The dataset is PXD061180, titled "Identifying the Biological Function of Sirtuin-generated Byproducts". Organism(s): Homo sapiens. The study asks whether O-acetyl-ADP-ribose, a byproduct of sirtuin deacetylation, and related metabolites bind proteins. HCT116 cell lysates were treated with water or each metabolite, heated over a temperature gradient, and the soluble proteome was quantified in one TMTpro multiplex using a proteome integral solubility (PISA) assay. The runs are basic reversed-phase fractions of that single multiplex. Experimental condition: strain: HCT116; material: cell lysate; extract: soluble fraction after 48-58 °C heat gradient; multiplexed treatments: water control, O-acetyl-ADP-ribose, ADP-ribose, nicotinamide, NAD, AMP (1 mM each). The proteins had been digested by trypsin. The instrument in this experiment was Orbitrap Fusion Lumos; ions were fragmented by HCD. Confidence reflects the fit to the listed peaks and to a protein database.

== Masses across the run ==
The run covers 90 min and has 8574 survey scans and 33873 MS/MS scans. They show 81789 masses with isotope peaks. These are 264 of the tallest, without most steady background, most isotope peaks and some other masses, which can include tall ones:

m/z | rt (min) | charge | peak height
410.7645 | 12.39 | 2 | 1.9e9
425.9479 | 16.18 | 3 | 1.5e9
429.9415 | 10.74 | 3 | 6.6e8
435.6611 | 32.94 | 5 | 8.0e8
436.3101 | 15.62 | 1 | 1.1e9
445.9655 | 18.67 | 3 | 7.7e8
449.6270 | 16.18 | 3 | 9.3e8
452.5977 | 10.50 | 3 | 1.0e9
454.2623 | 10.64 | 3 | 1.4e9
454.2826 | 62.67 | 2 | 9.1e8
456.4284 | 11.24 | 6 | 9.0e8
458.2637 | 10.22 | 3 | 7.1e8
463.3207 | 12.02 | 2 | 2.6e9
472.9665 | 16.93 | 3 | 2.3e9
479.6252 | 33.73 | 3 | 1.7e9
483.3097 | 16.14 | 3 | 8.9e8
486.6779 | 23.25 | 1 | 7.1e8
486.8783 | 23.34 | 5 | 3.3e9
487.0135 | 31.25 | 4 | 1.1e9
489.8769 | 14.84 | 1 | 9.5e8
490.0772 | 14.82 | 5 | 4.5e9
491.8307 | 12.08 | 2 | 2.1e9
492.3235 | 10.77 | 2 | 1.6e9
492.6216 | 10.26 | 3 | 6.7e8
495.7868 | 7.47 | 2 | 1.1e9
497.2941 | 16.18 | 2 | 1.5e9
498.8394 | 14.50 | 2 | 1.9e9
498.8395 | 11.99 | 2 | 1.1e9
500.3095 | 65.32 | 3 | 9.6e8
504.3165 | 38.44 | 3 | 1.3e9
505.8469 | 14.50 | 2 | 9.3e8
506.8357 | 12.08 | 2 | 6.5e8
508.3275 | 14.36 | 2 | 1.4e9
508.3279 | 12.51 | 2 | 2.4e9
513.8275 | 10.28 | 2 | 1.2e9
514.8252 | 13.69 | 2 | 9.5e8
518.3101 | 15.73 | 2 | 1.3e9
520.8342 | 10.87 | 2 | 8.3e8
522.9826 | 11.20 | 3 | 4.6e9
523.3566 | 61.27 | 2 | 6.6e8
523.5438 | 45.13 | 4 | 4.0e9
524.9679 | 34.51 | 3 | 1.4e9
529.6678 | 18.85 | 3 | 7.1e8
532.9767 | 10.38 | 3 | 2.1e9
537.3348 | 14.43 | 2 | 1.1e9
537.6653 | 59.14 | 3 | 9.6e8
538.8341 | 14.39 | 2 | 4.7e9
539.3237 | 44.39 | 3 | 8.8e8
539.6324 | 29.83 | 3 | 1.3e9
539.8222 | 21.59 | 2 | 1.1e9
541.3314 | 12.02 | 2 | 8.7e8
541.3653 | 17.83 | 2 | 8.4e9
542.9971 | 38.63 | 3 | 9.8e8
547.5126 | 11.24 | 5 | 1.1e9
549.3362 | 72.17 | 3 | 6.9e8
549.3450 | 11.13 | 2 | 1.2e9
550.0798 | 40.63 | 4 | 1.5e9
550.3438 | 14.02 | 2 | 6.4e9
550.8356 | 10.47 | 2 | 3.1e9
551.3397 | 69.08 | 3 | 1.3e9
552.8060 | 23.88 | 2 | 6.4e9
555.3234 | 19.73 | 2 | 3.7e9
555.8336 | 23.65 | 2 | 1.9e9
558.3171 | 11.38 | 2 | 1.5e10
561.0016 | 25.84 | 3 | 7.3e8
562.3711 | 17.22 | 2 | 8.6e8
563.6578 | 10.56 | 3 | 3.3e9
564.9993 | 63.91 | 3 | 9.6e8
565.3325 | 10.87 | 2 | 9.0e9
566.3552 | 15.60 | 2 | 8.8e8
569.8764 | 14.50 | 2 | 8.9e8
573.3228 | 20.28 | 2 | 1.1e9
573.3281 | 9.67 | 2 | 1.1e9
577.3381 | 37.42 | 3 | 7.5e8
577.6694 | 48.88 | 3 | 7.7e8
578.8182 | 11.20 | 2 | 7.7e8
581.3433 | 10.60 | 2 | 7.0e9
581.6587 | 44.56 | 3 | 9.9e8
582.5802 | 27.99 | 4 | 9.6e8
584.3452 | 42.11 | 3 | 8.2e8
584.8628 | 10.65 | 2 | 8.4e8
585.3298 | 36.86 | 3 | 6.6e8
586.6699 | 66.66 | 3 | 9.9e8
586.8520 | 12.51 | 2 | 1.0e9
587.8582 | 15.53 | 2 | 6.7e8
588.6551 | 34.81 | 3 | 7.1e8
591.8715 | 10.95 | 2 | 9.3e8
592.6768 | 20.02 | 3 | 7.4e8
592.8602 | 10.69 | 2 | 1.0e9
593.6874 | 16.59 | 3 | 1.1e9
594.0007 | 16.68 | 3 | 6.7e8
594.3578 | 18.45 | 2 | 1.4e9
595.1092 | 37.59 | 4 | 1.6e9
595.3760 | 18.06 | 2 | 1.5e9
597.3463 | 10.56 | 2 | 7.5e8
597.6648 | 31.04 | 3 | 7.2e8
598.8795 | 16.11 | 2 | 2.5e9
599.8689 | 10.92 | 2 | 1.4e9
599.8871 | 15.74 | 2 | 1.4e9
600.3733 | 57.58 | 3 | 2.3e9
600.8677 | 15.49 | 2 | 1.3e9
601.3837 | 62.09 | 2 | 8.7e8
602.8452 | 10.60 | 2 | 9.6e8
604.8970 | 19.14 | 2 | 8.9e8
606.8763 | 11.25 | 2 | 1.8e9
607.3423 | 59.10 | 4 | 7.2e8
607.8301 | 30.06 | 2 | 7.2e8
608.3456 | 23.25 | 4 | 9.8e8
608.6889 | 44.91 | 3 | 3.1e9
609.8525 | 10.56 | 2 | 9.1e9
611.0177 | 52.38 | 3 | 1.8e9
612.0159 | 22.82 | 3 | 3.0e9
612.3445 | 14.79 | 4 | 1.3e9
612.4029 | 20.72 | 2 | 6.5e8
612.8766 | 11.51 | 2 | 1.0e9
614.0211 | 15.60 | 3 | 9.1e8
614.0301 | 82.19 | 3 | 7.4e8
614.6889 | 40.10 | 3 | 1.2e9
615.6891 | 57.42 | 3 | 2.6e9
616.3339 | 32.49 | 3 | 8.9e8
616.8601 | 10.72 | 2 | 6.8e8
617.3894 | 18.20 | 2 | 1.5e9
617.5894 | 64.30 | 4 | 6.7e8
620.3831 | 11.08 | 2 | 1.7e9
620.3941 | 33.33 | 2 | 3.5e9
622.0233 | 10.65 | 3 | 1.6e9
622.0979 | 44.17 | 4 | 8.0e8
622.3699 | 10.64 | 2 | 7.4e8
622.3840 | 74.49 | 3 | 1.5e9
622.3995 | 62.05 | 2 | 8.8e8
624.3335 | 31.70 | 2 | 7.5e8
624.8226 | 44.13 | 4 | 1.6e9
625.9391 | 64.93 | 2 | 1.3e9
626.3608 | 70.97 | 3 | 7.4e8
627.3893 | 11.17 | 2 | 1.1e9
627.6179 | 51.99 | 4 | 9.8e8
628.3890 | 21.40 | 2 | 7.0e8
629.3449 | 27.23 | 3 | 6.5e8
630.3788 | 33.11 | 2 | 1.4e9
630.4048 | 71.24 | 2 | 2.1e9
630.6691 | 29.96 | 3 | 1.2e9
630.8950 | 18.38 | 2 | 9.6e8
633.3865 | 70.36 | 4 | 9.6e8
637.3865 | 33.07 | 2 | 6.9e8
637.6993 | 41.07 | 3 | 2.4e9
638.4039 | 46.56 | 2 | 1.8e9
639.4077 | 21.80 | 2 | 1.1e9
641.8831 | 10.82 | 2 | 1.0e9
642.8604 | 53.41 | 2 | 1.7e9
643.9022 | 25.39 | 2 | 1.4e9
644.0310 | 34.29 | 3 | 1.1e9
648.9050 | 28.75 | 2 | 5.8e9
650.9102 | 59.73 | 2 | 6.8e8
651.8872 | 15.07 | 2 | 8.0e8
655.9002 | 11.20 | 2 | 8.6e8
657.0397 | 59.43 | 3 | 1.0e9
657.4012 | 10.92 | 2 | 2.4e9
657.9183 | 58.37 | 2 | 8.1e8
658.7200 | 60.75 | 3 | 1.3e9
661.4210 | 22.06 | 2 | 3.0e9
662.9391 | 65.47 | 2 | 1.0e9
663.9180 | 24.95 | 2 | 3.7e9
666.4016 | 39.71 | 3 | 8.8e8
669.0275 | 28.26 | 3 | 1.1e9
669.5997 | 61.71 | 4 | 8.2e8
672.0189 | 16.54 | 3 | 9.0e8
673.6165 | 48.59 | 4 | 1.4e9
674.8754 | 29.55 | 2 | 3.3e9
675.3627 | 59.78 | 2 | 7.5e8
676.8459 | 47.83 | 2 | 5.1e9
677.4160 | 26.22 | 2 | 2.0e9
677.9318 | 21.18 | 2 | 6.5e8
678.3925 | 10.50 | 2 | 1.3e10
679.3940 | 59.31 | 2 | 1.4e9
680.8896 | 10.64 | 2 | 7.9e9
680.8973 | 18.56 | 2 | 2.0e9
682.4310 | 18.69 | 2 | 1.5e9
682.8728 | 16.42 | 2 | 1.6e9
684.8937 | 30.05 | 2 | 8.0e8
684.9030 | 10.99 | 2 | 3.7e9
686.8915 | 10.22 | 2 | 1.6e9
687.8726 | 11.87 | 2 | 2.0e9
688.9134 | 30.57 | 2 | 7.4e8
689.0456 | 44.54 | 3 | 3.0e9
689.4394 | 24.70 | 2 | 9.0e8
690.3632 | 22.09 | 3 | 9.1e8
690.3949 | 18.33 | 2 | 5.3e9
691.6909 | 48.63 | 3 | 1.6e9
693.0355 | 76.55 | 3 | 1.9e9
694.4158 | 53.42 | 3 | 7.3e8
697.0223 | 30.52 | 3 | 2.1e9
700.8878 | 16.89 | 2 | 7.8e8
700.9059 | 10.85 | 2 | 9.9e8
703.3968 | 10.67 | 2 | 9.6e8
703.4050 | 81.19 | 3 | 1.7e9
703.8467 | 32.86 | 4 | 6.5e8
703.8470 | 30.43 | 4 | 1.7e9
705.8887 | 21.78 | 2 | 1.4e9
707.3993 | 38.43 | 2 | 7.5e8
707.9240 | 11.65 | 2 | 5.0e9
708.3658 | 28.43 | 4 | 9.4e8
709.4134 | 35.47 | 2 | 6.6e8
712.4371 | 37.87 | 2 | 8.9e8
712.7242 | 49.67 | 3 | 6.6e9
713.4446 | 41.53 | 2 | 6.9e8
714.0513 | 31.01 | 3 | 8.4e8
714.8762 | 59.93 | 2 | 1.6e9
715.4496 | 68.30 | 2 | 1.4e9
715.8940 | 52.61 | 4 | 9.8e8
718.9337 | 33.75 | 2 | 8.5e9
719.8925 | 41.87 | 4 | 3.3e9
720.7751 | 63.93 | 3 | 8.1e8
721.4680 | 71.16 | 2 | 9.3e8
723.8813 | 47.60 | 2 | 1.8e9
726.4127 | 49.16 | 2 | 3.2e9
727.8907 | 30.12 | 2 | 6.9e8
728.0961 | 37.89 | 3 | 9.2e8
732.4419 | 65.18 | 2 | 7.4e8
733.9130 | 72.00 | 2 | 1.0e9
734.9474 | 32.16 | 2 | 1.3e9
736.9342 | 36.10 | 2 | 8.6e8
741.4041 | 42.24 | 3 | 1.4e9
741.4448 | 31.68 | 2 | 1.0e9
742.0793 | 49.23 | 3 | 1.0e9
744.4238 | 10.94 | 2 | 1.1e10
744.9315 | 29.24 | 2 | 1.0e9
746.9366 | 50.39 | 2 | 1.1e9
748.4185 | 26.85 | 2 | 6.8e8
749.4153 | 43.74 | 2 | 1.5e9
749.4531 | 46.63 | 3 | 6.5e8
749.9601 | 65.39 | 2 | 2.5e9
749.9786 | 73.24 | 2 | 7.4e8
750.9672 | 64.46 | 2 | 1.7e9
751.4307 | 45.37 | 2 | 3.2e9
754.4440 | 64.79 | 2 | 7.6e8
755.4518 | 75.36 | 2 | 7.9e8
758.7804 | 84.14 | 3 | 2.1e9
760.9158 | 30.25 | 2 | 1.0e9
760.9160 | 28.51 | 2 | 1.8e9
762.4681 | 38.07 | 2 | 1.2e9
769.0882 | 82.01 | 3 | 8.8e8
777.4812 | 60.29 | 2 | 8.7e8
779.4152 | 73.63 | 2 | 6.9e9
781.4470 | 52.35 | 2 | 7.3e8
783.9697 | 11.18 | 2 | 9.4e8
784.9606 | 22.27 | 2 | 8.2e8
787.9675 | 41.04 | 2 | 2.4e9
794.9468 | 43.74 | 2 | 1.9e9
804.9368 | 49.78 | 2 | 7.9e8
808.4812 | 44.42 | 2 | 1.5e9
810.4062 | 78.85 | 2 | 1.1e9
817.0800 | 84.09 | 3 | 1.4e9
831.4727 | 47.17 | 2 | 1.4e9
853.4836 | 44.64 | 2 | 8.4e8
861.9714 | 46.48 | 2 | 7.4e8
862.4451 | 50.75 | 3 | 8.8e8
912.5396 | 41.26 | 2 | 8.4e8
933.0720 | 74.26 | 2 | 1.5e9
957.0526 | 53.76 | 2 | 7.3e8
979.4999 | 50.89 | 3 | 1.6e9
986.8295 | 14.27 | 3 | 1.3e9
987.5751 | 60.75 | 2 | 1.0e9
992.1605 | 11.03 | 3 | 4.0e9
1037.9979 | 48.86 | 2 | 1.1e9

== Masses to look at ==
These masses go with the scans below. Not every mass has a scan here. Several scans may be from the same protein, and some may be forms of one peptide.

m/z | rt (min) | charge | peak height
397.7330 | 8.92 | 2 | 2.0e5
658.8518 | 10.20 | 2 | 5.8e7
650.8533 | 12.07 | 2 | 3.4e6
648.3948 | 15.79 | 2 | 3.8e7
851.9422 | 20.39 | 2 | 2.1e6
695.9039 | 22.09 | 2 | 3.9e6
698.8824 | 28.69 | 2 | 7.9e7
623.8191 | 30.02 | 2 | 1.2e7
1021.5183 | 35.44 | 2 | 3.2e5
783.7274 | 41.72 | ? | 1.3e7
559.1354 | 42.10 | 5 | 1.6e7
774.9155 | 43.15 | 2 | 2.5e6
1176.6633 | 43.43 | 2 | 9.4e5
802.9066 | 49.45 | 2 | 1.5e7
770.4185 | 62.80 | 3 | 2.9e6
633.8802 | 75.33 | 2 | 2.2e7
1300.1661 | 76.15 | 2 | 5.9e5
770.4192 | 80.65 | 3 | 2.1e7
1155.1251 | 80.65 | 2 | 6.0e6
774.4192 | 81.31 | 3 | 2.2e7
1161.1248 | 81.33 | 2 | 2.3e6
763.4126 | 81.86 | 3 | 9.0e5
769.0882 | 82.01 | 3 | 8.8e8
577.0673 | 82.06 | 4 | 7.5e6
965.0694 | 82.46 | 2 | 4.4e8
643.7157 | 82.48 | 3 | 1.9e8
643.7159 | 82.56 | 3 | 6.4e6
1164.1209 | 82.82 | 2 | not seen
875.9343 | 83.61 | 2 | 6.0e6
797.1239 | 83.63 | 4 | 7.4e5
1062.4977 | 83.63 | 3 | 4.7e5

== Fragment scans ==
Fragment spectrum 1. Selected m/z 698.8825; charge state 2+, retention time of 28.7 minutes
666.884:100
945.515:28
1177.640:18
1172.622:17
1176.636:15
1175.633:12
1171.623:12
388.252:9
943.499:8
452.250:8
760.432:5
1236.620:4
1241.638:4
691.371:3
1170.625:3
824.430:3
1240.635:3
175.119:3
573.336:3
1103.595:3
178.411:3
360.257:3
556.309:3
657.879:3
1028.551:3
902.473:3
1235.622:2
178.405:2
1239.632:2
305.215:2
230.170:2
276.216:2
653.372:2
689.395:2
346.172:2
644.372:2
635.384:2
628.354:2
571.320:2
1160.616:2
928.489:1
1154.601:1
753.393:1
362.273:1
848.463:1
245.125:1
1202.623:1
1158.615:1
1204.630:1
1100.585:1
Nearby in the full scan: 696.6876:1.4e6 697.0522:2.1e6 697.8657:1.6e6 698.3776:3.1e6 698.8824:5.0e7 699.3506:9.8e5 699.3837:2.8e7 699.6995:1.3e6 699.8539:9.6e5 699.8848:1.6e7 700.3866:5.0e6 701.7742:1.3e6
Marked peaks: 175.119 [y1 +R], 573.336 [y5], 644.372 [y6 +A], 848.463 [y8 +GF], 945.515 [y9 +P], 452.250 [b1 +[+304.2071]-M[+15.9949]], 753.393 [b4 +PGF], 824.430 [b5 +A], 245.125 [y2-NH3], 346.172 [y3-NH3], 556.309 [y5-NH3], 928.489 [y9-NH3], 689.395 [b4-CH4SO], 760.432 [b5-CH4SO], 1204.630 [b9-H2O], 666.884 [p-CH4SO++], 305.215 [whole tag]
Sequence: [+304.2071]-M[+15.9949]PGFAPLTSR, probability 99%

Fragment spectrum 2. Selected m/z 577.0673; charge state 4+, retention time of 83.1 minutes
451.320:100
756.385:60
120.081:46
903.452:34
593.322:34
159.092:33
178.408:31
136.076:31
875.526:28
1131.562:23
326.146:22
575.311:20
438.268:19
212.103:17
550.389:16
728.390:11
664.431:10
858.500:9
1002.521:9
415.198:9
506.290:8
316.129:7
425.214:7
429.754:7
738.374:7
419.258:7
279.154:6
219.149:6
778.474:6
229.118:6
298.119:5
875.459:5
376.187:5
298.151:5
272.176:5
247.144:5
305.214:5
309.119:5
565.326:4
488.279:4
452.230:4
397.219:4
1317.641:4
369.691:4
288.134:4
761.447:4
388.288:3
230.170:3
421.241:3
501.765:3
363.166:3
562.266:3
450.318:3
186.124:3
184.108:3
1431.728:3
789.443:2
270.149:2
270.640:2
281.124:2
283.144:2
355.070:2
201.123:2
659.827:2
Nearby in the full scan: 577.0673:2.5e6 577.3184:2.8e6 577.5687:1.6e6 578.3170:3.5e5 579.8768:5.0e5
Marked peaks: 451.320 [y1 +K[+304.2071]], 550.389 [y2 +V], 664.431 [y3 +N], 778.474 [y4 +N], 875.526 [y5 +P], 438.268 [y5++], 419.258 [b1 +[+304.2071]-N], 506.290 [b2 +S], 593.322 [b3 +S], 756.385 [b4 +Y], 903.452 [b5 +F], 1002.521 [b6 +V], 1131.562 [b7 +E], 1317.641 [b8 +W], 761.447 [y4-NH3], 858.500 [y5-NH3], 429.754 [y5-NH3++], 488.279 [b2-H2O], 575.311 [b3-H2O], 738.374 [b4-H2O], 565.326 [a3], 728.390 [a4], 875.459 [a5], 184.108 [int(PN-CO)], 201.123 [int(VE-CO)], 212.103 [int(PN)], 219.149 [int(FV-CO)], 229.118 [int(VE)], 247.144 [int(FV)], 288.134 [int(EW-CO)], 298.119 [int(EW-H2O)], 316.129 [int(EW)], 326.146 [int(PNN)], 376.187 [int(FVE)], 415.198 [int(VEW)], 425.214 [int(PNNV)], 562.266 [int(FVEW)], 120.081 [Imm-F], 136.076 [Imm-Y], 159.092 [Imm-W], 305.214 [whole tag]
Sequence: [+304.2071]-NSSYFVEWIPNNVK[+304.2071], probability 99%

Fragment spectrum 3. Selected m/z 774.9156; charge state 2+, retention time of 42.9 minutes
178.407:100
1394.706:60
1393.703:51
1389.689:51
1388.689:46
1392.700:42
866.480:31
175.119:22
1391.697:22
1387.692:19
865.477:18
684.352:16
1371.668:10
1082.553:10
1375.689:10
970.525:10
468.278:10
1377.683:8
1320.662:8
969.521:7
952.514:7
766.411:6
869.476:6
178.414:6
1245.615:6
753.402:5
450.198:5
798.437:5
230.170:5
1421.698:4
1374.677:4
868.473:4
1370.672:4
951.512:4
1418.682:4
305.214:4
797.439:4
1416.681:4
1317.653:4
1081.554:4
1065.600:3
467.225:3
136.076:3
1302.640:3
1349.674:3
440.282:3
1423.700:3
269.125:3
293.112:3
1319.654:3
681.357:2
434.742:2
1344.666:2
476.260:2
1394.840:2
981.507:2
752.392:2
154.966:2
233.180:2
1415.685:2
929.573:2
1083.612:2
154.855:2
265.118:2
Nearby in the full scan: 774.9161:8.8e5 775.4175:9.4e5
Marked peaks: 175.119 [y1 +R], 467.225 [y3 +YE], 681.357 [y5 +TI], 752.392 [y6 +A], 865.477 [y7 +L], 1081.554 [y9 +TD], 468.278 [b1 +[+304.2071]-Y], 684.352 [b3 +TD], 797.439 [b4 +L], 868.473 [b5 +A], 969.521 [b6 +T], 450.198 [y3-NH3], 951.512 [b6-H2O], 440.282 [a1], 136.076 [Imm-Y], 305.214 [whole tag]
Sequence: [+304.2071]-YTDLATIYER, probability 99%

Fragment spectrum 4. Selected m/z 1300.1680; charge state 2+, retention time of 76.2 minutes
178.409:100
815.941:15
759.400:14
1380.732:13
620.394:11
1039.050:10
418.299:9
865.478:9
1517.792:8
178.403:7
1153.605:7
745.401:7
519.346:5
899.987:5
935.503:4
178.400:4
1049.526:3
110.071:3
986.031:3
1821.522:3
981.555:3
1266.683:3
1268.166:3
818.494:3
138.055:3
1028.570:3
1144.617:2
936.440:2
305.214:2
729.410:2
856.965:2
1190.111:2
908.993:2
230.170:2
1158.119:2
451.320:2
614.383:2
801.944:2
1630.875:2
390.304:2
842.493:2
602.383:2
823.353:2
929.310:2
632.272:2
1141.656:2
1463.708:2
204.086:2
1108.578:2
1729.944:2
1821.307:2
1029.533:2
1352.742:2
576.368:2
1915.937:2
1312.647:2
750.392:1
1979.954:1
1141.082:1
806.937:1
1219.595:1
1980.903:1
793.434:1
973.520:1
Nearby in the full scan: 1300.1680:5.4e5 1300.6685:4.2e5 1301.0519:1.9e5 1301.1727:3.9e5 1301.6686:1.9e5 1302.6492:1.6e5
Marked peaks: 1219.595 [y12], 1979.954 [y19], 418.299 [b1 +[+304.2071]-L], 519.346 [b2 +T], 620.394 [b3 +T], 818.494 [b5 +PT], 981.555 [b6 +Y], 1153.605 [b8 +GD], 1266.683 [b9 +L], 1380.732 [b10 +N], 1517.792 [b11 +H], 759.400 [b11++], 1630.875 [b12 +L], 815.941 [b12++], 1729.944 [b13 +V], 865.478 [b13++], 908.993 [b14++ +S], 1190.111 [b20++], 1915.937 [y19-CH4SO], 602.383 [b3-H2O], 750.392 [b11-H2O++], 806.937 [b12-H2O++], 856.965 [b13-NH3++], 899.987 [b14-H2O++], 935.503 [b15-H2O++], 986.031 [b16-H2O++], 390.304 [a1], 1352.742 [a10], 1268.166 [p-CH4SO++], 110.071 [Imm-H], 305.214 [whole tag]
Sequence: [+304.2071]-LTTPTYGDLNHLVSATM[+15.9949]SGVTT, probability 99%

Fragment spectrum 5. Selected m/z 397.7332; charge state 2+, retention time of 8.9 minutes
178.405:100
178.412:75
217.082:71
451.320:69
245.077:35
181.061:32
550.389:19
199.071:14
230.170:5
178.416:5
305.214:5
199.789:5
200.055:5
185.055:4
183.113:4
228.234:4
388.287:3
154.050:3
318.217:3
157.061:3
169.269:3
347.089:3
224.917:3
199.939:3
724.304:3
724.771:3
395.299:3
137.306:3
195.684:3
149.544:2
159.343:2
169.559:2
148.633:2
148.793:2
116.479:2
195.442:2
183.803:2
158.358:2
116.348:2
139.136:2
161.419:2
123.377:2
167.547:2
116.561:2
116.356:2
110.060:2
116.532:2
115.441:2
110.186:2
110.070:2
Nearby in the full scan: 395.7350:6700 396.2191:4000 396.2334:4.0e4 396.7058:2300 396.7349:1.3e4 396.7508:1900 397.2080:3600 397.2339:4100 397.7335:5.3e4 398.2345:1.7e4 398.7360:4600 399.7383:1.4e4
Marked peaks: no assignments
Sequence: no reliable match

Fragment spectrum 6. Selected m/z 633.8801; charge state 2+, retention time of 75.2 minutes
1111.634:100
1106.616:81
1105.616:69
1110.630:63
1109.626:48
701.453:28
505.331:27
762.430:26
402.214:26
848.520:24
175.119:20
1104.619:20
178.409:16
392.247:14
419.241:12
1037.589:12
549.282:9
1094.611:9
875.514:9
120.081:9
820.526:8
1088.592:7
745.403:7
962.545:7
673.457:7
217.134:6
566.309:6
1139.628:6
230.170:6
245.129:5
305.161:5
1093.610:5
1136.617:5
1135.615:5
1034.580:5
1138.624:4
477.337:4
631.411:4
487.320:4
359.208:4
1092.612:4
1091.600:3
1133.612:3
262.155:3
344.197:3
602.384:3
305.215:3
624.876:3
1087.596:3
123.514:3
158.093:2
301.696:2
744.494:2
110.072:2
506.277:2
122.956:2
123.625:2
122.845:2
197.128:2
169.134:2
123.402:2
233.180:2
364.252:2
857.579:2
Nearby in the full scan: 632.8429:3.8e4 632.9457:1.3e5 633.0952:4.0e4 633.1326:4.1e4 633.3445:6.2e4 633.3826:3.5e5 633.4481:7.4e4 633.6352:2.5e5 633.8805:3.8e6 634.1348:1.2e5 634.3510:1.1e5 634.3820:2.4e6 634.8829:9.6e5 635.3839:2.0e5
Marked peaks: 175.119 [y1 +R], 419.241 [y3 +PF], 566.309 [y4 +F], 762.430 [y6 +PV], 875.514 [y7 +L], 392.247 [b1 +[+304.2071]-S], 505.331 [b2 +L], 602.384 [b3 +P], 701.453 [b4 +V], 848.520 [b5 +F], 158.093 [y1-NH3], 305.161 [y2-NH3], 402.214 [y3-NH3], 549.282 [y4-NH3], 745.403 [y6-NH3], 487.320 [b2-H2O], 364.252 [a1], 477.337 [a2], 673.457 [a4], 820.526 [a5], 624.876 [p-H2O++], 344.197 [int(PVF)], 120.081 [Imm-F], 305.215 [whole tag]
Sequence: [+304.2071]-SLPVFPFR, probability 99%

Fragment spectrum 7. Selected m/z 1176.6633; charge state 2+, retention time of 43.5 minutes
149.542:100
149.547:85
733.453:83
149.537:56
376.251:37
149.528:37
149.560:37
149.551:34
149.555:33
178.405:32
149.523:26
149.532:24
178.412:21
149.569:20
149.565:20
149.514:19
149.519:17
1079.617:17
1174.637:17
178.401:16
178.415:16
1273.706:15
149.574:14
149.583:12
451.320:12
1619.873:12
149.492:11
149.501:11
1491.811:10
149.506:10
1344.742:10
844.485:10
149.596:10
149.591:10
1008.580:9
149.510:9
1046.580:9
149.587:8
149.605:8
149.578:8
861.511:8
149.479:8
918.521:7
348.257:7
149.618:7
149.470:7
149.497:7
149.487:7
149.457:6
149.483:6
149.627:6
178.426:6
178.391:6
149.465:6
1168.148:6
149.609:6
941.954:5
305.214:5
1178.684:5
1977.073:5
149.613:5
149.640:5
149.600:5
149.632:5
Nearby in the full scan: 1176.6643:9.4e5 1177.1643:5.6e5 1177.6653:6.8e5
Marked peaks: 451.320 [y1 +K[+304.2071]], 733.453 [y4 +PGQ], 861.511 [y5 +Q], 1008.580 [y6 +F], 1079.617 [y7 +A], 1178.684 [y8 +V], 1977.073 [y16], 376.251 [b1 +[+304.2071]-A], 918.521 [b7], 1046.580 [b8 +Q], 1174.637 [b9 +Q], 1273.706 [b10 +V], 1344.742 [b11 +A], 1491.811 [b12 +F], 1619.873 [b13 +Q], 844.485 [y5-NH3], 348.257 [a1], 1168.148 [p-NH3++], 305.214 [whole tag]
Sequence: [+304.2071]-APSTSGLQQVAFQPGQK[+304.2071], probability 99%

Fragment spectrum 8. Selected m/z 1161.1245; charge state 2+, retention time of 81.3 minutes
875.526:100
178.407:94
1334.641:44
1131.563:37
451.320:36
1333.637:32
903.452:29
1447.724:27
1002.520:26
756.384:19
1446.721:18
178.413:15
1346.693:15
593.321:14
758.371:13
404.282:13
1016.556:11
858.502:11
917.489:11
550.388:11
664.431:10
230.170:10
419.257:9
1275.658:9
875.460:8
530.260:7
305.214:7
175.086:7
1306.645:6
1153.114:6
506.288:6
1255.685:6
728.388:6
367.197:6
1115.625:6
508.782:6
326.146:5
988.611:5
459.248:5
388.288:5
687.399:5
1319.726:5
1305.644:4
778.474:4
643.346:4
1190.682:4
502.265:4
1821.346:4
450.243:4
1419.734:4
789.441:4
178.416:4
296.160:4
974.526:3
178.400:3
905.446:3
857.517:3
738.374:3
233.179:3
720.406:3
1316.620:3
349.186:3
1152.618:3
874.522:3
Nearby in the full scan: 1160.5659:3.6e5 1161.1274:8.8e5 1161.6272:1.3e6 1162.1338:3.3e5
Against scan 2, the neutral mass is about 15.99 Da heavier. Recurring here: that scan's b5, b6, b7, y1, y2, y3, y4 and y5. Moved by the same mass: scan 2's b8 to 1333.637.
Marked peaks: 451.320 [y1 +K[+304.2071]], 550.388 [y2 +V], 664.431 [y3 +N], 778.474 [y4 +N], 875.526 [y5 +P], 988.611 [y6 +I], 1190.682 [y7 +W[+15.9949]], 1319.726 [y8 +E], 419.257 [b1 +[+304.2071]-N], 506.288 [b2 +S], 593.321 [b3 +S], 756.384 [b4 +Y], 903.452 [b5 +F], 1002.520 [b6 +V], 1131.563 [b7 +E], 1333.637 [b8 +W[+15.9949]], 1446.721 [b9 +I], 858.502 [y5-NH3], 738.374 [b4-H2O], 1316.620 [b8-NH3], 728.388 [a4], 875.460 [a5], 974.526 [a6], 1305.644 [a8], 1152.618 [p-NH3++], 326.146 [int(PNN)], 305.214 [whole tag], 1153.114 [p-NH3++ isotope], 1306.645 [a8 isotope], 1334.641 [b8 isotope], 1447.724 [b9 isotope]
Sequence: [+304.2071]-NSSYFVEW[+15.9949]IPNNVK[+304.2071], probability 90%

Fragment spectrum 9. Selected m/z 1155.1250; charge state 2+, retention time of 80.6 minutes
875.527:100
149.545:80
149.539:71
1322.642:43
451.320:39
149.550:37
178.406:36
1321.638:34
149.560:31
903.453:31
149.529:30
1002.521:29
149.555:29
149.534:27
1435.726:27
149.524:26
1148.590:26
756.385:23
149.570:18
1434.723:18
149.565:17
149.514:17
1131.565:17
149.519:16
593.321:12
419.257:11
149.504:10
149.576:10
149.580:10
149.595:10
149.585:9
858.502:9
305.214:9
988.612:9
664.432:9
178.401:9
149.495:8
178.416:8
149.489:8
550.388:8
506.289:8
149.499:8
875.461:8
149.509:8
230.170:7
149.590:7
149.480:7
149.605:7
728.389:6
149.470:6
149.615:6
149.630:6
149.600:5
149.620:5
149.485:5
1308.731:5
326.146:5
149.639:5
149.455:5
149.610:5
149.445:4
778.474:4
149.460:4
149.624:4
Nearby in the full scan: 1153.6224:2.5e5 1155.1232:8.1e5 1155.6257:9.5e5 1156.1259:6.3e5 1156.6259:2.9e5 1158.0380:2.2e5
Compared with scan 2, this peptide measures about 4.00 Da heavier. Shared peaks include that scan's b5, b6, b7, y1, y2, y3, y4 and y5. Shifted by that mass: scan 2's b8 to 1321.638.
Marked peaks: 451.320 [y1 +K[+304.2071]], 550.388 [y2 +V], 664.432 [y3 +N], 778.474 [y4 +N], 875.527 [y5 +P], 988.612 [y6 +I], 419.257 [b1 +[+304.2071]-N], 506.289 [b2 +S], 593.321 [b3 +S], 756.385 [b4 +Y], 903.453 [b5 +F], 1002.521 [b6 +V], 1131.565 [b7 +E], 1321.638 [b8 +W[+3.9949]], 1434.723 [b9 +I], 858.502 [y5-NH3], 728.389 [a4], 875.461 [a5], 326.146 [int(PNN)], 305.214 [whole tag], 1322.642 [b8 isotope], 1435.726 [b9 isotope]
Sequence: [+304.2071]-NSSYFVEW[+3.9949]IPNNVK[+304.2071], probability 90%

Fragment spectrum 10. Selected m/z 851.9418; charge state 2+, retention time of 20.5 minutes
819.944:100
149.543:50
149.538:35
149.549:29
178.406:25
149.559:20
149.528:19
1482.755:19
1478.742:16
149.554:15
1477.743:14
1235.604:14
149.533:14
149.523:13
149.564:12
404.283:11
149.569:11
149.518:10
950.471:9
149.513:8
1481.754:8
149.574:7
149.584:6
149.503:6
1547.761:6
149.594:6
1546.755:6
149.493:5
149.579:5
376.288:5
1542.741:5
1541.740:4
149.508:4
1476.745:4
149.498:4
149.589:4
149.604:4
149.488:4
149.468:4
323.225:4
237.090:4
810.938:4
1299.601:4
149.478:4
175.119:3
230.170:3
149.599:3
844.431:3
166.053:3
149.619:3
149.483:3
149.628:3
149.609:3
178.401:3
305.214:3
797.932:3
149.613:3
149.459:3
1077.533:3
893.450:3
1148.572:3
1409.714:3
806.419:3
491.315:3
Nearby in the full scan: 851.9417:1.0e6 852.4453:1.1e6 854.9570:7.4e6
Marked peaks: 175.119 [y1 +R], 806.419 [y7], 893.450 [y8 +S], 1299.601 [y12], 404.283 [b1 +[+304.2071]-V], 491.315 [b2 +S], 1077.533 [y10-CH4SO], 1148.572 [y11-CH4SO], 1235.604 [y12-CH4SO], 376.288 [a1], 819.944 [p-CH4SO++], 305.214 [whole tag]
Sequence: [+304.2071]-VSATM[+15.9949]SGVTTC[+57.0215]LR, probability 55%; alternatively anything else, probability 45%

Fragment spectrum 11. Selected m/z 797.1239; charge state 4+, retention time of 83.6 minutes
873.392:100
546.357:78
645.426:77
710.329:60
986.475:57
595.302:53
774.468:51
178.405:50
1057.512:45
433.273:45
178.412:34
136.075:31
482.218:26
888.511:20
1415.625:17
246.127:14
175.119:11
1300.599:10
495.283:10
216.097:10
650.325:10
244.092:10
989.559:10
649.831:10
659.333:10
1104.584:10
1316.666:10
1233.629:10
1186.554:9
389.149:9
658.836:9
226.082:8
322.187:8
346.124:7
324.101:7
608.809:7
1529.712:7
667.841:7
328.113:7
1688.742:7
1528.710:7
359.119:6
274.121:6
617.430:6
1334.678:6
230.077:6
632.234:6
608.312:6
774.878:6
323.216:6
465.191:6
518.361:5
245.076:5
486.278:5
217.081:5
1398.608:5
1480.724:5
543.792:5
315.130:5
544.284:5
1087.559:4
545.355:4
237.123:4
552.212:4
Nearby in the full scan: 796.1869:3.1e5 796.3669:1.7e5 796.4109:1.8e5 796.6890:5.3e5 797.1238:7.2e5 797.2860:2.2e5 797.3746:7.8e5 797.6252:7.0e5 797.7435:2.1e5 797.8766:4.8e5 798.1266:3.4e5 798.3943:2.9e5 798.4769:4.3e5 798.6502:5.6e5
Marked peaks: 175.119 [y1 +R], 322.187 [y2 +F], 482.218 [y3 +C[+57.0215]], 595.302 [y4 +I], 710.329 [y5 +D], 873.392 [y6 +Y], 986.475 [y7 +L], 1057.512 [y8 +A], 1186.554 [y9 +E], 1300.599 [y10 +N], 1415.625 [y11 +D], 1528.710 [y12 +I], 1688.742 [y13 +C[+57.0215]], 433.273 [b1 +[+304.2071]-Q], 546.357 [b2 +L], 645.426 [b3 +V], 774.468 [b4 +E], 888.511 [b5 +N], 989.559 [b6 +T], 1104.584 [b7 +D], 1233.629 [b8 +E], 1334.678 [b9 +T], 465.191 [y3-NH3], 1398.608 [y11-NH3], 1087.559 [b7-NH3], 1316.666 [b9-H2O], 1480.724 [b10-NH3], 518.361 [a2], 617.430 [a3], 216.097 [int(NT)], 217.081 [int(TD)], 226.082 [int(EN-H2O)], 230.077 [int(DN)], 244.092 [int(EN)], 245.076 [int(DE)], 246.127 [int(C[+57.0215]I-CO)], 274.121 [int(C[+57.0215]I)], 315.130 [int(NEA)], 324.101 [int(YC[+57.0215])], 328.113 [int(TDE-H2O)], 346.124 [int(TDE)], 359.119 [int(DNE)], 389.149 [int(C[+57.0215]ID)], 552.212 [int(YC[+57.0215]ID)], 136.075 [Imm-Y], 1529.712 [y12 isotope]
Sequence: [+304.2071]-QLVENTDETYC[+57.0215]IDNEALYDIC[+57.0215]FR, probability 99%

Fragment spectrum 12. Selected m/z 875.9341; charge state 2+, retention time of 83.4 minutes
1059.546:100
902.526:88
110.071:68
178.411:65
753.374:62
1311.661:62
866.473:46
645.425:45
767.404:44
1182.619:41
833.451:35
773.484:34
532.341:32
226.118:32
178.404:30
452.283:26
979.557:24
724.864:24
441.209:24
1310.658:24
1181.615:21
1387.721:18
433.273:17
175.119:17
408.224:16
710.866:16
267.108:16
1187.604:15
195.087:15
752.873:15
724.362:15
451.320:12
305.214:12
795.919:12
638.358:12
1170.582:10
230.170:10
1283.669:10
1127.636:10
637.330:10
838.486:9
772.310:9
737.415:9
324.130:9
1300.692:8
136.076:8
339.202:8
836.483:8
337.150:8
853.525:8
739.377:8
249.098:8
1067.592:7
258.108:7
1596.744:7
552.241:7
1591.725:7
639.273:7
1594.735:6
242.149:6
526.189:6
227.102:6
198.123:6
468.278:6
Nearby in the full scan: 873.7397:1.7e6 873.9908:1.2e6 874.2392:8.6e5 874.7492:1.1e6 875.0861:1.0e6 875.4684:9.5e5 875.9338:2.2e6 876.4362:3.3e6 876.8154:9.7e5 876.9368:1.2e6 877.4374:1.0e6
Marked peaks: 441.209 [y4], 772.310 [y7 +SDE], 452.283 [b1 +[+304.2071]-F], 638.358 [b2 +W], 767.404 [b3 +E], 866.473 [b4 +V], 979.557 [b5 +I], 1181.615 [b7 +SD], 1310.658 [b8 +E], 724.362 [b9++ +H], 752.873 [b10++ +G], 552.241 [y5-H2O], 324.130 [int(EHG)], 110.071 [Imm-H], 305.214 [whole tag], 724.864 [b9++ isotope]
Sequence: [+304.2071]-FWEVISDEHGID, probability 99%

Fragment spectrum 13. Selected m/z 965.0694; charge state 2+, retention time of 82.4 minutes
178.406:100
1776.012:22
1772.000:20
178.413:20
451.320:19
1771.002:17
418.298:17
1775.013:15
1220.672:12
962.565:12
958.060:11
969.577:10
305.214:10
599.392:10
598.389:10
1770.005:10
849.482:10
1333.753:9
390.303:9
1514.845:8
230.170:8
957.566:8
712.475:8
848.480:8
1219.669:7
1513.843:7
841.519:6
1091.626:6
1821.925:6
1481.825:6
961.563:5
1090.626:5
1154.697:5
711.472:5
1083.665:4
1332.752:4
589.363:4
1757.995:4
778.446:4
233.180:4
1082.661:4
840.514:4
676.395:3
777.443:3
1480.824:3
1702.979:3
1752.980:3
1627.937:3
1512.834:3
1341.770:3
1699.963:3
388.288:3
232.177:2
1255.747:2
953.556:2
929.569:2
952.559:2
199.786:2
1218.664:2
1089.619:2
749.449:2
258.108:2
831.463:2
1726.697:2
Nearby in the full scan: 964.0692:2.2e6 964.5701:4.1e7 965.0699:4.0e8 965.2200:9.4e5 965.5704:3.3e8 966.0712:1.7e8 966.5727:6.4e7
Marked peaks: 451.320 [y1 +K[+304.2071]], 598.389 [y2 +F], 711.472 [y3 +L], 840.514 [y4 +E], 418.298 [b1 +[+304.2071]-I], 589.363 [b3 +GN], 676.395 [b4 +S], 777.443 [b5 +T], 848.480 [b6 +A], 961.563 [b7 +I], 1089.619 [b8 +Q], 1218.664 [b9 +E], 390.303 [a1], 749.449 [a5], 305.214 [whole tag]
Sequence: [+304.2071]-IGNSTAIQELFK[+304.2071], probability 99%

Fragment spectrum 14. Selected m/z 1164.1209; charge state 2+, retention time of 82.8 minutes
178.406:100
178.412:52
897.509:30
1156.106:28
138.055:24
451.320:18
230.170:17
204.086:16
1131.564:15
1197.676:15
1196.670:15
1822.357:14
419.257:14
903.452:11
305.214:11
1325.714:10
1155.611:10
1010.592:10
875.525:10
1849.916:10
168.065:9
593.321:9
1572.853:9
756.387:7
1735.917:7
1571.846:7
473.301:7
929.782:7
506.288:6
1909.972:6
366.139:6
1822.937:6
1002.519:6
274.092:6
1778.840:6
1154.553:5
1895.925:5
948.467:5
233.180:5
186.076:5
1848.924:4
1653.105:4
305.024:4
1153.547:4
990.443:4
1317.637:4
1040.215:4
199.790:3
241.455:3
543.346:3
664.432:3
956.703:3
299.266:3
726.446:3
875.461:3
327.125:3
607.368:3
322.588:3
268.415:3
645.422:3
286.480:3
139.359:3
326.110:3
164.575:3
Marked peaks: no assignments
Sequence: unassigned

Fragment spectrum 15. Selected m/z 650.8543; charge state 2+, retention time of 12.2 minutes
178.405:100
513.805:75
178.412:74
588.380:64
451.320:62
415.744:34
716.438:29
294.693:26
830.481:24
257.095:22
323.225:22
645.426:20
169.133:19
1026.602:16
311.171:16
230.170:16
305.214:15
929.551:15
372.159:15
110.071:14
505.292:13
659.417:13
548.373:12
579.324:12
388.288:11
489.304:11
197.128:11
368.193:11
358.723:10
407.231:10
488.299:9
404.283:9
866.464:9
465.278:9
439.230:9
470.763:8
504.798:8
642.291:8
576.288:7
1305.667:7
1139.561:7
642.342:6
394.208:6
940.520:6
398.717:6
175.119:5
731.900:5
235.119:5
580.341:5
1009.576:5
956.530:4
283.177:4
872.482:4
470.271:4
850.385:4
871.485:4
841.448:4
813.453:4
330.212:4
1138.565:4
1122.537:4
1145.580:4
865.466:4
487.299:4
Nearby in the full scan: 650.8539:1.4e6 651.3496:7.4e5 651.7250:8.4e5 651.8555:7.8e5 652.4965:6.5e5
Marked peaks: 451.320 [y1 +K[+304.2071]], 588.380 [y2 +H], 659.417 [y3 +A], 716.438 [y4 +G], 358.723 [y4++], 830.481 [y5 +N], 415.744 [y5++], 929.551 [y6 +V], 465.278 [y6++], 1026.602 [y7 +P], 513.805 [y7++], 579.324 [y8++ +M], 372.159 [b3 +[+42.0106]-TMP], 642.291 [b6 +VNG], 850.385 [b8 +AH], 813.453 [y5-NH3], 407.231 [y5-NH3++], 1009.576 [y7-NH3], 505.292 [y7-NH3++], 257.095 [b2-H2O], 642.342 [p-NH3++], 169.133 [int(PV-CO)], 197.128 [int(PV)], 311.171 [int(PVN)], 368.193 [int(PVNG)], 439.230 [int(PVNGA)], 576.288 [int(PVNGAH)], 110.071 [Imm-H], 305.214 [whole tag]
Sequence: [+42.0106]-TMPVNGAHK[+304.2071], probability 99%

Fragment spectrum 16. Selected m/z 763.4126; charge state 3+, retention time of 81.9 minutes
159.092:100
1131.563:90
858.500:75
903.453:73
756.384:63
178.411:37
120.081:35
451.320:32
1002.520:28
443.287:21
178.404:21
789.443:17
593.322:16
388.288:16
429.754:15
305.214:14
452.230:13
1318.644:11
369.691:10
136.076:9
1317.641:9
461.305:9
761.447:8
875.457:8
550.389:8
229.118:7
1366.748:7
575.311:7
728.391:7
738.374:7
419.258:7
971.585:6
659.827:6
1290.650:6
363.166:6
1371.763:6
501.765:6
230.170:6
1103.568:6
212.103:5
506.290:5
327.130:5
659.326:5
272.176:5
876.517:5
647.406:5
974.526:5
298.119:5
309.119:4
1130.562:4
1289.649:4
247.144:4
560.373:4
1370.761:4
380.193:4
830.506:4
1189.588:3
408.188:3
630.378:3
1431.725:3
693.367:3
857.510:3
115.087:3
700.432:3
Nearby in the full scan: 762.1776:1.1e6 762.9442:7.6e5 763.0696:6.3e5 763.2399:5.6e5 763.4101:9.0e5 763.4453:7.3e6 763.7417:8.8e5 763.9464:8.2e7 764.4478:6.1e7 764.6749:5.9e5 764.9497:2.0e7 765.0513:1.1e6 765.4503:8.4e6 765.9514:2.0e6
Compared with scan 2, this peptide measures about 17.02 Da lighter. The peaks in common include that scan's b3, b4, b5, b6, b7, b8, y1 and y2. Moved by the same mass, divided by the ion's charge: scan 2's y3 to 647.406, y4 to 761.447, y5 to 858.500, y5++ to 429.754.
Marked peaks: 451.320 [y1 +K[+304.2071]], 550.389 [y2 +V], 647.406 [y3 +N[-17.0265]], 761.447 [y4 +N], 858.500 [y5 +P], 429.754 [y5++], 971.585 [y6 +I], 419.258 [b1 +[+304.2071]-N], 506.290 [b2 +S], 593.322 [b3 +S], 756.384 [b4 +Y], 903.453 [b5 +F], 1002.520 [b6 +V], 1131.563 [b7 +E], 1317.641 [b8 +W], 630.378 [y3-NH3], 575.311 [b3-H2O], 738.374 [b4-H2O], 728.391 [a4], 875.457 [a5], 974.526 [a6], 1103.568 [a7], 1289.649 [a8], 212.103 [int(PN)], 229.118 [int(VE)], 247.144 [int(FV)], 309.119 [int(PNN[-17.0265])], 408.188 [int(PNN[-17.0265]V)], 120.081 [Imm-F], 136.076 [Imm-Y], 159.092 [Imm-W], 305.214 [whole tag], 1318.644 [b8 isotope]
Sequence: [+304.2071]-NSSYFVEWIPNN[-17.0265]VK[+304.2071], probability 70%; alternatively anything else, probability 30%

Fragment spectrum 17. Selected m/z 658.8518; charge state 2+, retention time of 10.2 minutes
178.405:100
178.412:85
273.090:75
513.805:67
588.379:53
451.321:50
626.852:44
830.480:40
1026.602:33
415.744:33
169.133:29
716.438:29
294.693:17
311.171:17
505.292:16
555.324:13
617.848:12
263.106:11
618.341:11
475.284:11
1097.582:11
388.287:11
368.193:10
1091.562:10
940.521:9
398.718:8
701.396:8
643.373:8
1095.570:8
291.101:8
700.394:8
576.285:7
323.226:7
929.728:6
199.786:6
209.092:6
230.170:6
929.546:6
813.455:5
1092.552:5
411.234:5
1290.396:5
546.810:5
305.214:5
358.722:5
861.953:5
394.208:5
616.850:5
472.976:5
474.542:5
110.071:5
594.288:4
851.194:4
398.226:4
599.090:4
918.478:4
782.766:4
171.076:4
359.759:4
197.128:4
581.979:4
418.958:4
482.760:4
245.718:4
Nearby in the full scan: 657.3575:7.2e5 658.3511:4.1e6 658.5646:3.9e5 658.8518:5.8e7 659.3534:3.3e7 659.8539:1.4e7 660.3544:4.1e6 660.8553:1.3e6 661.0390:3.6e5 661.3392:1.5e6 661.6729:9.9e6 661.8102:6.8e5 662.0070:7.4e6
Relative to scan 15, the neutral mass is about 16.00 Da heavier. The peaks in common include scan 15's y2, y4, y4++, y5, y5++, y6, y7 and y7++.
Marked peaks: 451.321 [y1 +K[+304.2071]], 588.379 [y2 +H], 716.438 [y4 +GA], 358.722 [y4++], 830.480 [y5 +N], 415.744 [y5++], 929.546 [y6 +V], 1026.602 [y7 +P], 513.805 [y7++], 291.101 [b2 +[+42.0106]-TM[+15.9949]], 813.455 [y5-NH3], 505.292 [y7-NH3++], 273.090 [b2-H2O], 594.288 [b6-CH4SO], 263.106 [a2], 626.852 [p-CH4SO++], 169.133 [int(PV-CO)], 197.128 [int(PV)], 311.171 [int(PVN)], 368.193 [int(PVNG)], 576.285 [int(PVNGAH)], 110.071 [Imm-H], 305.214 [whole tag]
Sequence: [+42.0106]-TM[+15.9949]PVNGAHK[+304.2071], probability 99%

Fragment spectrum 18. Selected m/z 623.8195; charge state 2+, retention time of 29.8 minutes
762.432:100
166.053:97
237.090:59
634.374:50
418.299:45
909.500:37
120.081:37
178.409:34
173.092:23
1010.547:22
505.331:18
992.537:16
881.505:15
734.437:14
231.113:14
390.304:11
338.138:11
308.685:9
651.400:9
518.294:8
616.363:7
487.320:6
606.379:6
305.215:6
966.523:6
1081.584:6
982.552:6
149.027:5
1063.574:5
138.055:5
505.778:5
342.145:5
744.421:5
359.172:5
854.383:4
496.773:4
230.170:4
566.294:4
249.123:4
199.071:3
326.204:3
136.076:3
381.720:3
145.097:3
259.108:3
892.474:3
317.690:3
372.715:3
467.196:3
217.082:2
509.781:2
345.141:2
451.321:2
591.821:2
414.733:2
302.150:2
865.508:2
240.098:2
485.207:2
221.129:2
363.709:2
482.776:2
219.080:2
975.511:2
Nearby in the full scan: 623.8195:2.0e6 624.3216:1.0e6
Marked peaks: 166.053 [y1 +M[+15.9949]], 237.090 [y2 +A], 338.138 [y3 +T], 485.207 [y4 +F], 418.299 [b1 +[+304.2071]-I], 505.331 [b2 +S], 634.374 [b3 +E], 762.432 [b4 +Q], 909.500 [b5 +F], 1010.547 [b6 +T], 1081.584 [b7 +A], 173.092 [y2-CH4SO], 219.080 [y2-H2O], 467.196 [y4-H2O], 487.320 [b2-H2O], 616.363 [b3-H2O], 744.421 [b4-H2O], 892.474 [b5-NH3], 992.537 [b6-H2O], 1063.574 [b7-H2O], 390.304 [a1], 606.379 [a3], 734.437 [a4], 881.505 [a5], 982.552 [a6], 591.821 [p-CH4SO++], 199.071 [int(SE-H2O)], 217.082 [int(SE)], 221.129 [int(FT-CO)], 231.113 [int(FT-H2O)], 249.123 [int(FT)], 345.141 [int(SEQ)], 120.081 [Imm-F], 305.215 [whole tag]
Sequence: [+304.2071]-ISEQFTAM[+15.9949], probability 99%

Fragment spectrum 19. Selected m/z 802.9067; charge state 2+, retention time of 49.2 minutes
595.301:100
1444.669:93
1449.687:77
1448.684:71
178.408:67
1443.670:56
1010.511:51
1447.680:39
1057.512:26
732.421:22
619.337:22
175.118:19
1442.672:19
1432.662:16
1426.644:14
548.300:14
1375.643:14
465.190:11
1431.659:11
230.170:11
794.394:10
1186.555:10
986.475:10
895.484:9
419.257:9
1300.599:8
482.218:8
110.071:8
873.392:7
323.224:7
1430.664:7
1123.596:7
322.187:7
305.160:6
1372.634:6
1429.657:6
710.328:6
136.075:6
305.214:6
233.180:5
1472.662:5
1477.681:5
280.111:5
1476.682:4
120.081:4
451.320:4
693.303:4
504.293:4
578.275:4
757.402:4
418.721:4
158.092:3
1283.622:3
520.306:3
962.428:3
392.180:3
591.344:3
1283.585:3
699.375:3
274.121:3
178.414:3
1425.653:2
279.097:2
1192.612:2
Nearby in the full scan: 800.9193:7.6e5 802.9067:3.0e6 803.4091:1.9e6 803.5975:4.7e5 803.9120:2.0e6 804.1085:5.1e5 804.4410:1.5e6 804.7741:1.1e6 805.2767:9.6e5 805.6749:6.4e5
Compared with scan 11, this peptide measures about 1580.67 Da lighter. Shared peaks include scan 11's y2, y3, y4, y5, y6, y7, y8 and y9.
Marked peaks: 175.118 [y1 +R], 322.187 [y2 +F], 482.218 [y3 +C[+57.0215]], 595.301 [y4 +I], 710.328 [y5 +D], 873.392 [y6 +Y], 986.475 [y7 +L], 1057.512 [y8 +A], 1186.555 [y9 +E], 419.257 [b1 +[+304.2071]-N], 548.300 [b2 +E], 619.337 [b3 +A], 732.421 [b4 +L], 895.484 [b5 +Y], 1010.511 [b6 +D], 1123.596 [b7 +I], 1283.622 [b8 +C[+57.0215]], 158.092 [y1-NH3], 305.160 [y2-NH3], 465.190 [y3-NH3], 578.275 [y4-NH3], 693.303 [y5-NH3], 520.306 [a2], 591.344 [a3], 794.394 [p-NH3++], 392.180 [int(LYD)], 120.081 [Imm-F], 136.075 [Imm-Y], 305.214 [whole tag]
Sequence: [+304.2071]-NEALYDIC[+57.0215]FR, probability 99%

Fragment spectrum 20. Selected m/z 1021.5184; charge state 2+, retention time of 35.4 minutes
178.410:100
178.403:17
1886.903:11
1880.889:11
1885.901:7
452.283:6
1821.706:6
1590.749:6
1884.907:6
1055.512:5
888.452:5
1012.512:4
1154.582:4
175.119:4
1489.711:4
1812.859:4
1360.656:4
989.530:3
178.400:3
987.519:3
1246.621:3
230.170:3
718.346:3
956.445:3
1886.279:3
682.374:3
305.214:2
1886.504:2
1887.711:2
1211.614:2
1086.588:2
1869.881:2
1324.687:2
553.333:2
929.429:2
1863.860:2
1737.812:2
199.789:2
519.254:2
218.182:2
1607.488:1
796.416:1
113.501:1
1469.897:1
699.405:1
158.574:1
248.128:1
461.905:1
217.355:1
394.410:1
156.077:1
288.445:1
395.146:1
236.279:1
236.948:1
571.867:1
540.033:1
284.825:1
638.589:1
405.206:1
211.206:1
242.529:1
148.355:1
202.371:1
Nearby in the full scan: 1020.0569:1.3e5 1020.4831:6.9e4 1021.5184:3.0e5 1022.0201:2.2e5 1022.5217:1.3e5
Marked peaks: 175.119 [y1 +R], 405.206 [y3 +TE], 519.254 [y4 +N], 718.346 [y6 +QA], 888.452 [y8 +GI], 987.519 [y9 +V], 1086.588 [y10 +V], 1246.621 [y11 +C[+57.0215]], 1360.656 [y12 +N], 1489.711 [y13 +E], 1590.749 [y14 +T], 452.283 [b1 +[+304.2071]-F], 553.333 [b2 +T], 682.374 [b3 +E], 796.416 [b4 +N], 956.445 [b5 +C[+57.0215]], 1055.512 [b6 +V], 1154.582 [b7 +V], 1211.614 [b8 +G], 1324.687 [b9 +I], 1012.512 [p-H2O++], 305.214 [whole tag]
Sequence: [+304.2071]-FTENC[+57.0215]VVGIQANTER, probability 99%

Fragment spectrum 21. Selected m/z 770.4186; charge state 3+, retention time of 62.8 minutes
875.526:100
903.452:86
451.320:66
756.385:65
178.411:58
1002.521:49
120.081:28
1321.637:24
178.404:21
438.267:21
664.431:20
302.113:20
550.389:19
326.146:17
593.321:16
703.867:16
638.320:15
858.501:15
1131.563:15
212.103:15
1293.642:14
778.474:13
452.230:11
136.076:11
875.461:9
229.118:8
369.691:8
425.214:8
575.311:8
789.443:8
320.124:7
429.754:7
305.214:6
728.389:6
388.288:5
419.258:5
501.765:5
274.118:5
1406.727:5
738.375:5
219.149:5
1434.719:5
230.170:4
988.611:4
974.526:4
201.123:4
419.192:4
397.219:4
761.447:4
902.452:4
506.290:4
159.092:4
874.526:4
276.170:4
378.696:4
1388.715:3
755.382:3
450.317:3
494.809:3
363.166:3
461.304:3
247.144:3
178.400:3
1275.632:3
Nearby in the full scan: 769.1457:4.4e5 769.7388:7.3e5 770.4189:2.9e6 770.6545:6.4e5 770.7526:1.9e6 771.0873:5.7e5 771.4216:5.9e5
The same neutral mass as scan 9, at another charge, but 18 min earlier. Shared peaks include that scan's b8, b9, y1, y2, y3, y4, y5 and y6.
Marked peaks: 451.320 [y1 +K[+304.2071]], 550.389 [y2 +V], 664.431 [y3 +N], 778.474 [y4 +N], 875.526 [y5 +P], 438.267 [y5++], 988.611 [y6 +I], 494.809 [y6++], 419.258 [b1 +[+304.2071]-N], 506.290 [b2 +S], 593.321 [b3 +S], 756.385 [b4 +Y], 903.452 [b5 +F], 1002.521 [b6 +V], 1131.563 [b7 +E], 1321.637 [b8 +W[+3.9949]], 1434.719 [b9 +I], 761.447 [y4-NH3], 858.501 [y5-NH3], 429.754 [y5-NH3++], 575.311 [b3-H2O], 738.375 [b4-H2O], 728.389 [a4], 875.461 [a5], 974.526 [a6], 1293.642 [a8], 1406.727 [a9], 201.123 [int(VE-CO)], 212.103 [int(PN)], 219.149 [int(FV-CO)], 229.118 [int(VE)], 247.144 [int(FV)], 302.113 [int(EW[+3.9949]-H2O)], 320.124 [int(EW[+3.9949])], 326.146 [int(PNN)], 419.192 [int(VEW[+3.9949])], 425.214 [int(PNNV)], 120.081 [Imm-F], 136.076 [Imm-Y], 159.092 [Imm-W], 305.214 [whole tag]
Sequence: [+304.2071]-NSSYFVEW[+3.9949]IPNNVK[+304.2071], probability 90%

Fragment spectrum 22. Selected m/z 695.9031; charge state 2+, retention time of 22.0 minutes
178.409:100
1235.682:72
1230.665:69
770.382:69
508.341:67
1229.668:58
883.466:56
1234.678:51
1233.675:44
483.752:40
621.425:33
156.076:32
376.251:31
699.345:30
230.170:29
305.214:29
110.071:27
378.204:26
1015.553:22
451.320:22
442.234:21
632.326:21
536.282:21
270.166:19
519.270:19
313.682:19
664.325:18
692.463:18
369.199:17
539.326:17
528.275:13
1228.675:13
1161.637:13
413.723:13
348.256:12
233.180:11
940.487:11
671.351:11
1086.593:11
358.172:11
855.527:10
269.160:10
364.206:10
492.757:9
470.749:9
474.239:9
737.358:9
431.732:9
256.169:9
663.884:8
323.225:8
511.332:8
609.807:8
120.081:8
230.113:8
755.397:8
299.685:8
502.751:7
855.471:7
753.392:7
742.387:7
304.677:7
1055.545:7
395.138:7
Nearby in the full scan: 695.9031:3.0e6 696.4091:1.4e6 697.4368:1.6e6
Marked peaks: 451.320 [y1 +K[+304.2071]], 508.341 [y2 +G], 621.425 [y3 +I], 692.463 [y4 +A], 855.527 [y5 +Y], 1015.553 [y6 +C[+57.0215]], 376.251 [b1 +[+304.2071]-A], 536.282 [b2 +C[+57.0215]], 699.345 [b3 +Y], 770.382 [b4 +A], 883.466 [b5 +I], 940.487 [b6 +G], 348.256 [a1], 671.351 [a3], 742.387 [a4], 855.471 [a5], 395.138 [int(C[+57.0215]YA)], 305.214 [whole tag]
Sequence: [+304.2071]-AC[+57.0215]YAIGK[+304.2071], probability 99%

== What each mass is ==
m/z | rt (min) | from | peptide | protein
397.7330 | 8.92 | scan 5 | unlabelled | -
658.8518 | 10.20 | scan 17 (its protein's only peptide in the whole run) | [+42.0106]-TM[+15.9949]PVNGAHK[+304.2071] | SHMT1 (rests on one peptide)
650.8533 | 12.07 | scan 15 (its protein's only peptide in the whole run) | [+42.0106]-TMPVNGAHK[+304.2071] | SHMT1 (rests on one peptide)
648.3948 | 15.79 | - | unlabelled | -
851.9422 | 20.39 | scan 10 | [+304.2071]-VSATM[+15.9949]SGVTTC[+57.0215]LR (uncertain) | TUBB4A (or a close relative), if the peptide is right
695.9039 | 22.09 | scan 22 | [+304.2071]-AC[+57.0215]YAIGK[+304.2071] | ATP6V1B2 (or a close relative)
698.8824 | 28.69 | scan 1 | [+304.2071]-M[+15.9949]PGFAPLTSR | TUBB4A (or a close relative)
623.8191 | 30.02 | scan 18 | [+304.2071]-ISEQFTAM[+15.9949] | TUBB4A (or a close relative)
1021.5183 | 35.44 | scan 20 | [+304.2071]-FTENC[+57.0215]VVGIQANTER | FH
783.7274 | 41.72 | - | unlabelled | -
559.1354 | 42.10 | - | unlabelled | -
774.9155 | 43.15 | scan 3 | [+304.2071]-YTDLATIYER | ATP6V1B2 (or a close relative)
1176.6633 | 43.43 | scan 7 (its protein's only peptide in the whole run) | [+304.2071]-APSTSGLQQVAFQPGQK[+304.2071] | ZNF395 (rests on one peptide)
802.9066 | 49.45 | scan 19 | [+304.2071]-NEALYDIC[+57.0215]FR | TUBB4A (or a close relative)
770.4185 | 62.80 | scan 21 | [+304.2071]-NSSYFVEW[+3.9949]IPNNVK[+304.2071] | TUBB4A (or a close relative)
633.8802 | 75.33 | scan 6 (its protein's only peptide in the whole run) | [+304.2071]-SLPVFPFR | DHX16 (rests on one peptide)
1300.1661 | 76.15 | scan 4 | [+304.2071]-LTTPTYGDLNHLVSATM[+15.9949]SGVTT | TUBB4A (or a close relative)
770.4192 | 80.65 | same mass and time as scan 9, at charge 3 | [+304.2071]-NSSYFVEW[+3.9949]IPNNVK[+304.2071] | TUBB4A (or a close relative)
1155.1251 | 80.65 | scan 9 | [+304.2071]-NSSYFVEW[+3.9949]IPNNVK[+304.2071] | TUBB4A (or a close relative)
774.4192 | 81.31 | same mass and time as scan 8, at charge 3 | [+304.2071]-NSSYFVEW[+15.9949]IPNNVK[+304.2071] | TUBB4A (or a close relative)
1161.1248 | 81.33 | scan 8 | [+304.2071]-NSSYFVEW[+15.9949]IPNNVK[+304.2071] | TUBB4A (or a close relative)
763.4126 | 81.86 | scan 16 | [+304.2071]-NSSYFVEWIPNN[-17.0265]VK[+304.2071] (uncertain) | TUBB4A (or a close relative), if the peptide is right
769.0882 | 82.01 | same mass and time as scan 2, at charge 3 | [+304.2071]-NSSYFVEWIPNNVK[+304.2071] | TUBB4A (or a close relative)
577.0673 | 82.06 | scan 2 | [+304.2071]-NSSYFVEWIPNNVK[+304.2071] | TUBB4A (or a close relative)
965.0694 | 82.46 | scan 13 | [+304.2071]-IGNSTAIQELFK[+304.2071] | TUBB4A (or a close relative)
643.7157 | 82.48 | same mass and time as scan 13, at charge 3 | [+304.2071]-IGNSTAIQELFK[+304.2071] | TUBB4A (or a close relative)
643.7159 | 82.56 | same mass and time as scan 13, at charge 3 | [+304.2071]-IGNSTAIQELFK[+304.2071] | TUBB4A (or a close relative)
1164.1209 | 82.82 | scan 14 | unlabelled | -
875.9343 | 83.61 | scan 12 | [+304.2071]-FWEVISDEHGID | TUBB4A (or a close relative)
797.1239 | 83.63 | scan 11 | [+304.2071]-QLVENTDETYC[+57.0215]IDNEALYDIC[+57.0215]FR | TUBB4A (or a close relative)
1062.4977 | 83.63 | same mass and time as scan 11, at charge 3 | [+304.2071]-QLVENTDETYC[+57.0215]IDNEALYDIC[+57.0215]FR | TUBB4A (or a close relative)

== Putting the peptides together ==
- Scans 1, 2, 4, 8, 9, 11, 12, 13, 18, 19 and 21: 8 peptides of Tubulin beta-4A chain (TUBB4A, P04350). These scans cover residues 20-31, 191-213, 217-238, 267-276, 337-350, 368-379 and 381-388 of its 444 residues. Each could also come from a close relative. Scans 10 and 16 may belong here too.
- Scans 3 and 22: 2 peptides of V-type proton ATPase subunit B, brain isoform (ATP6V1B2, P21281). These scans cover residues 328-337 and 424-430 of its 511 residues. Each could also come from a close relative.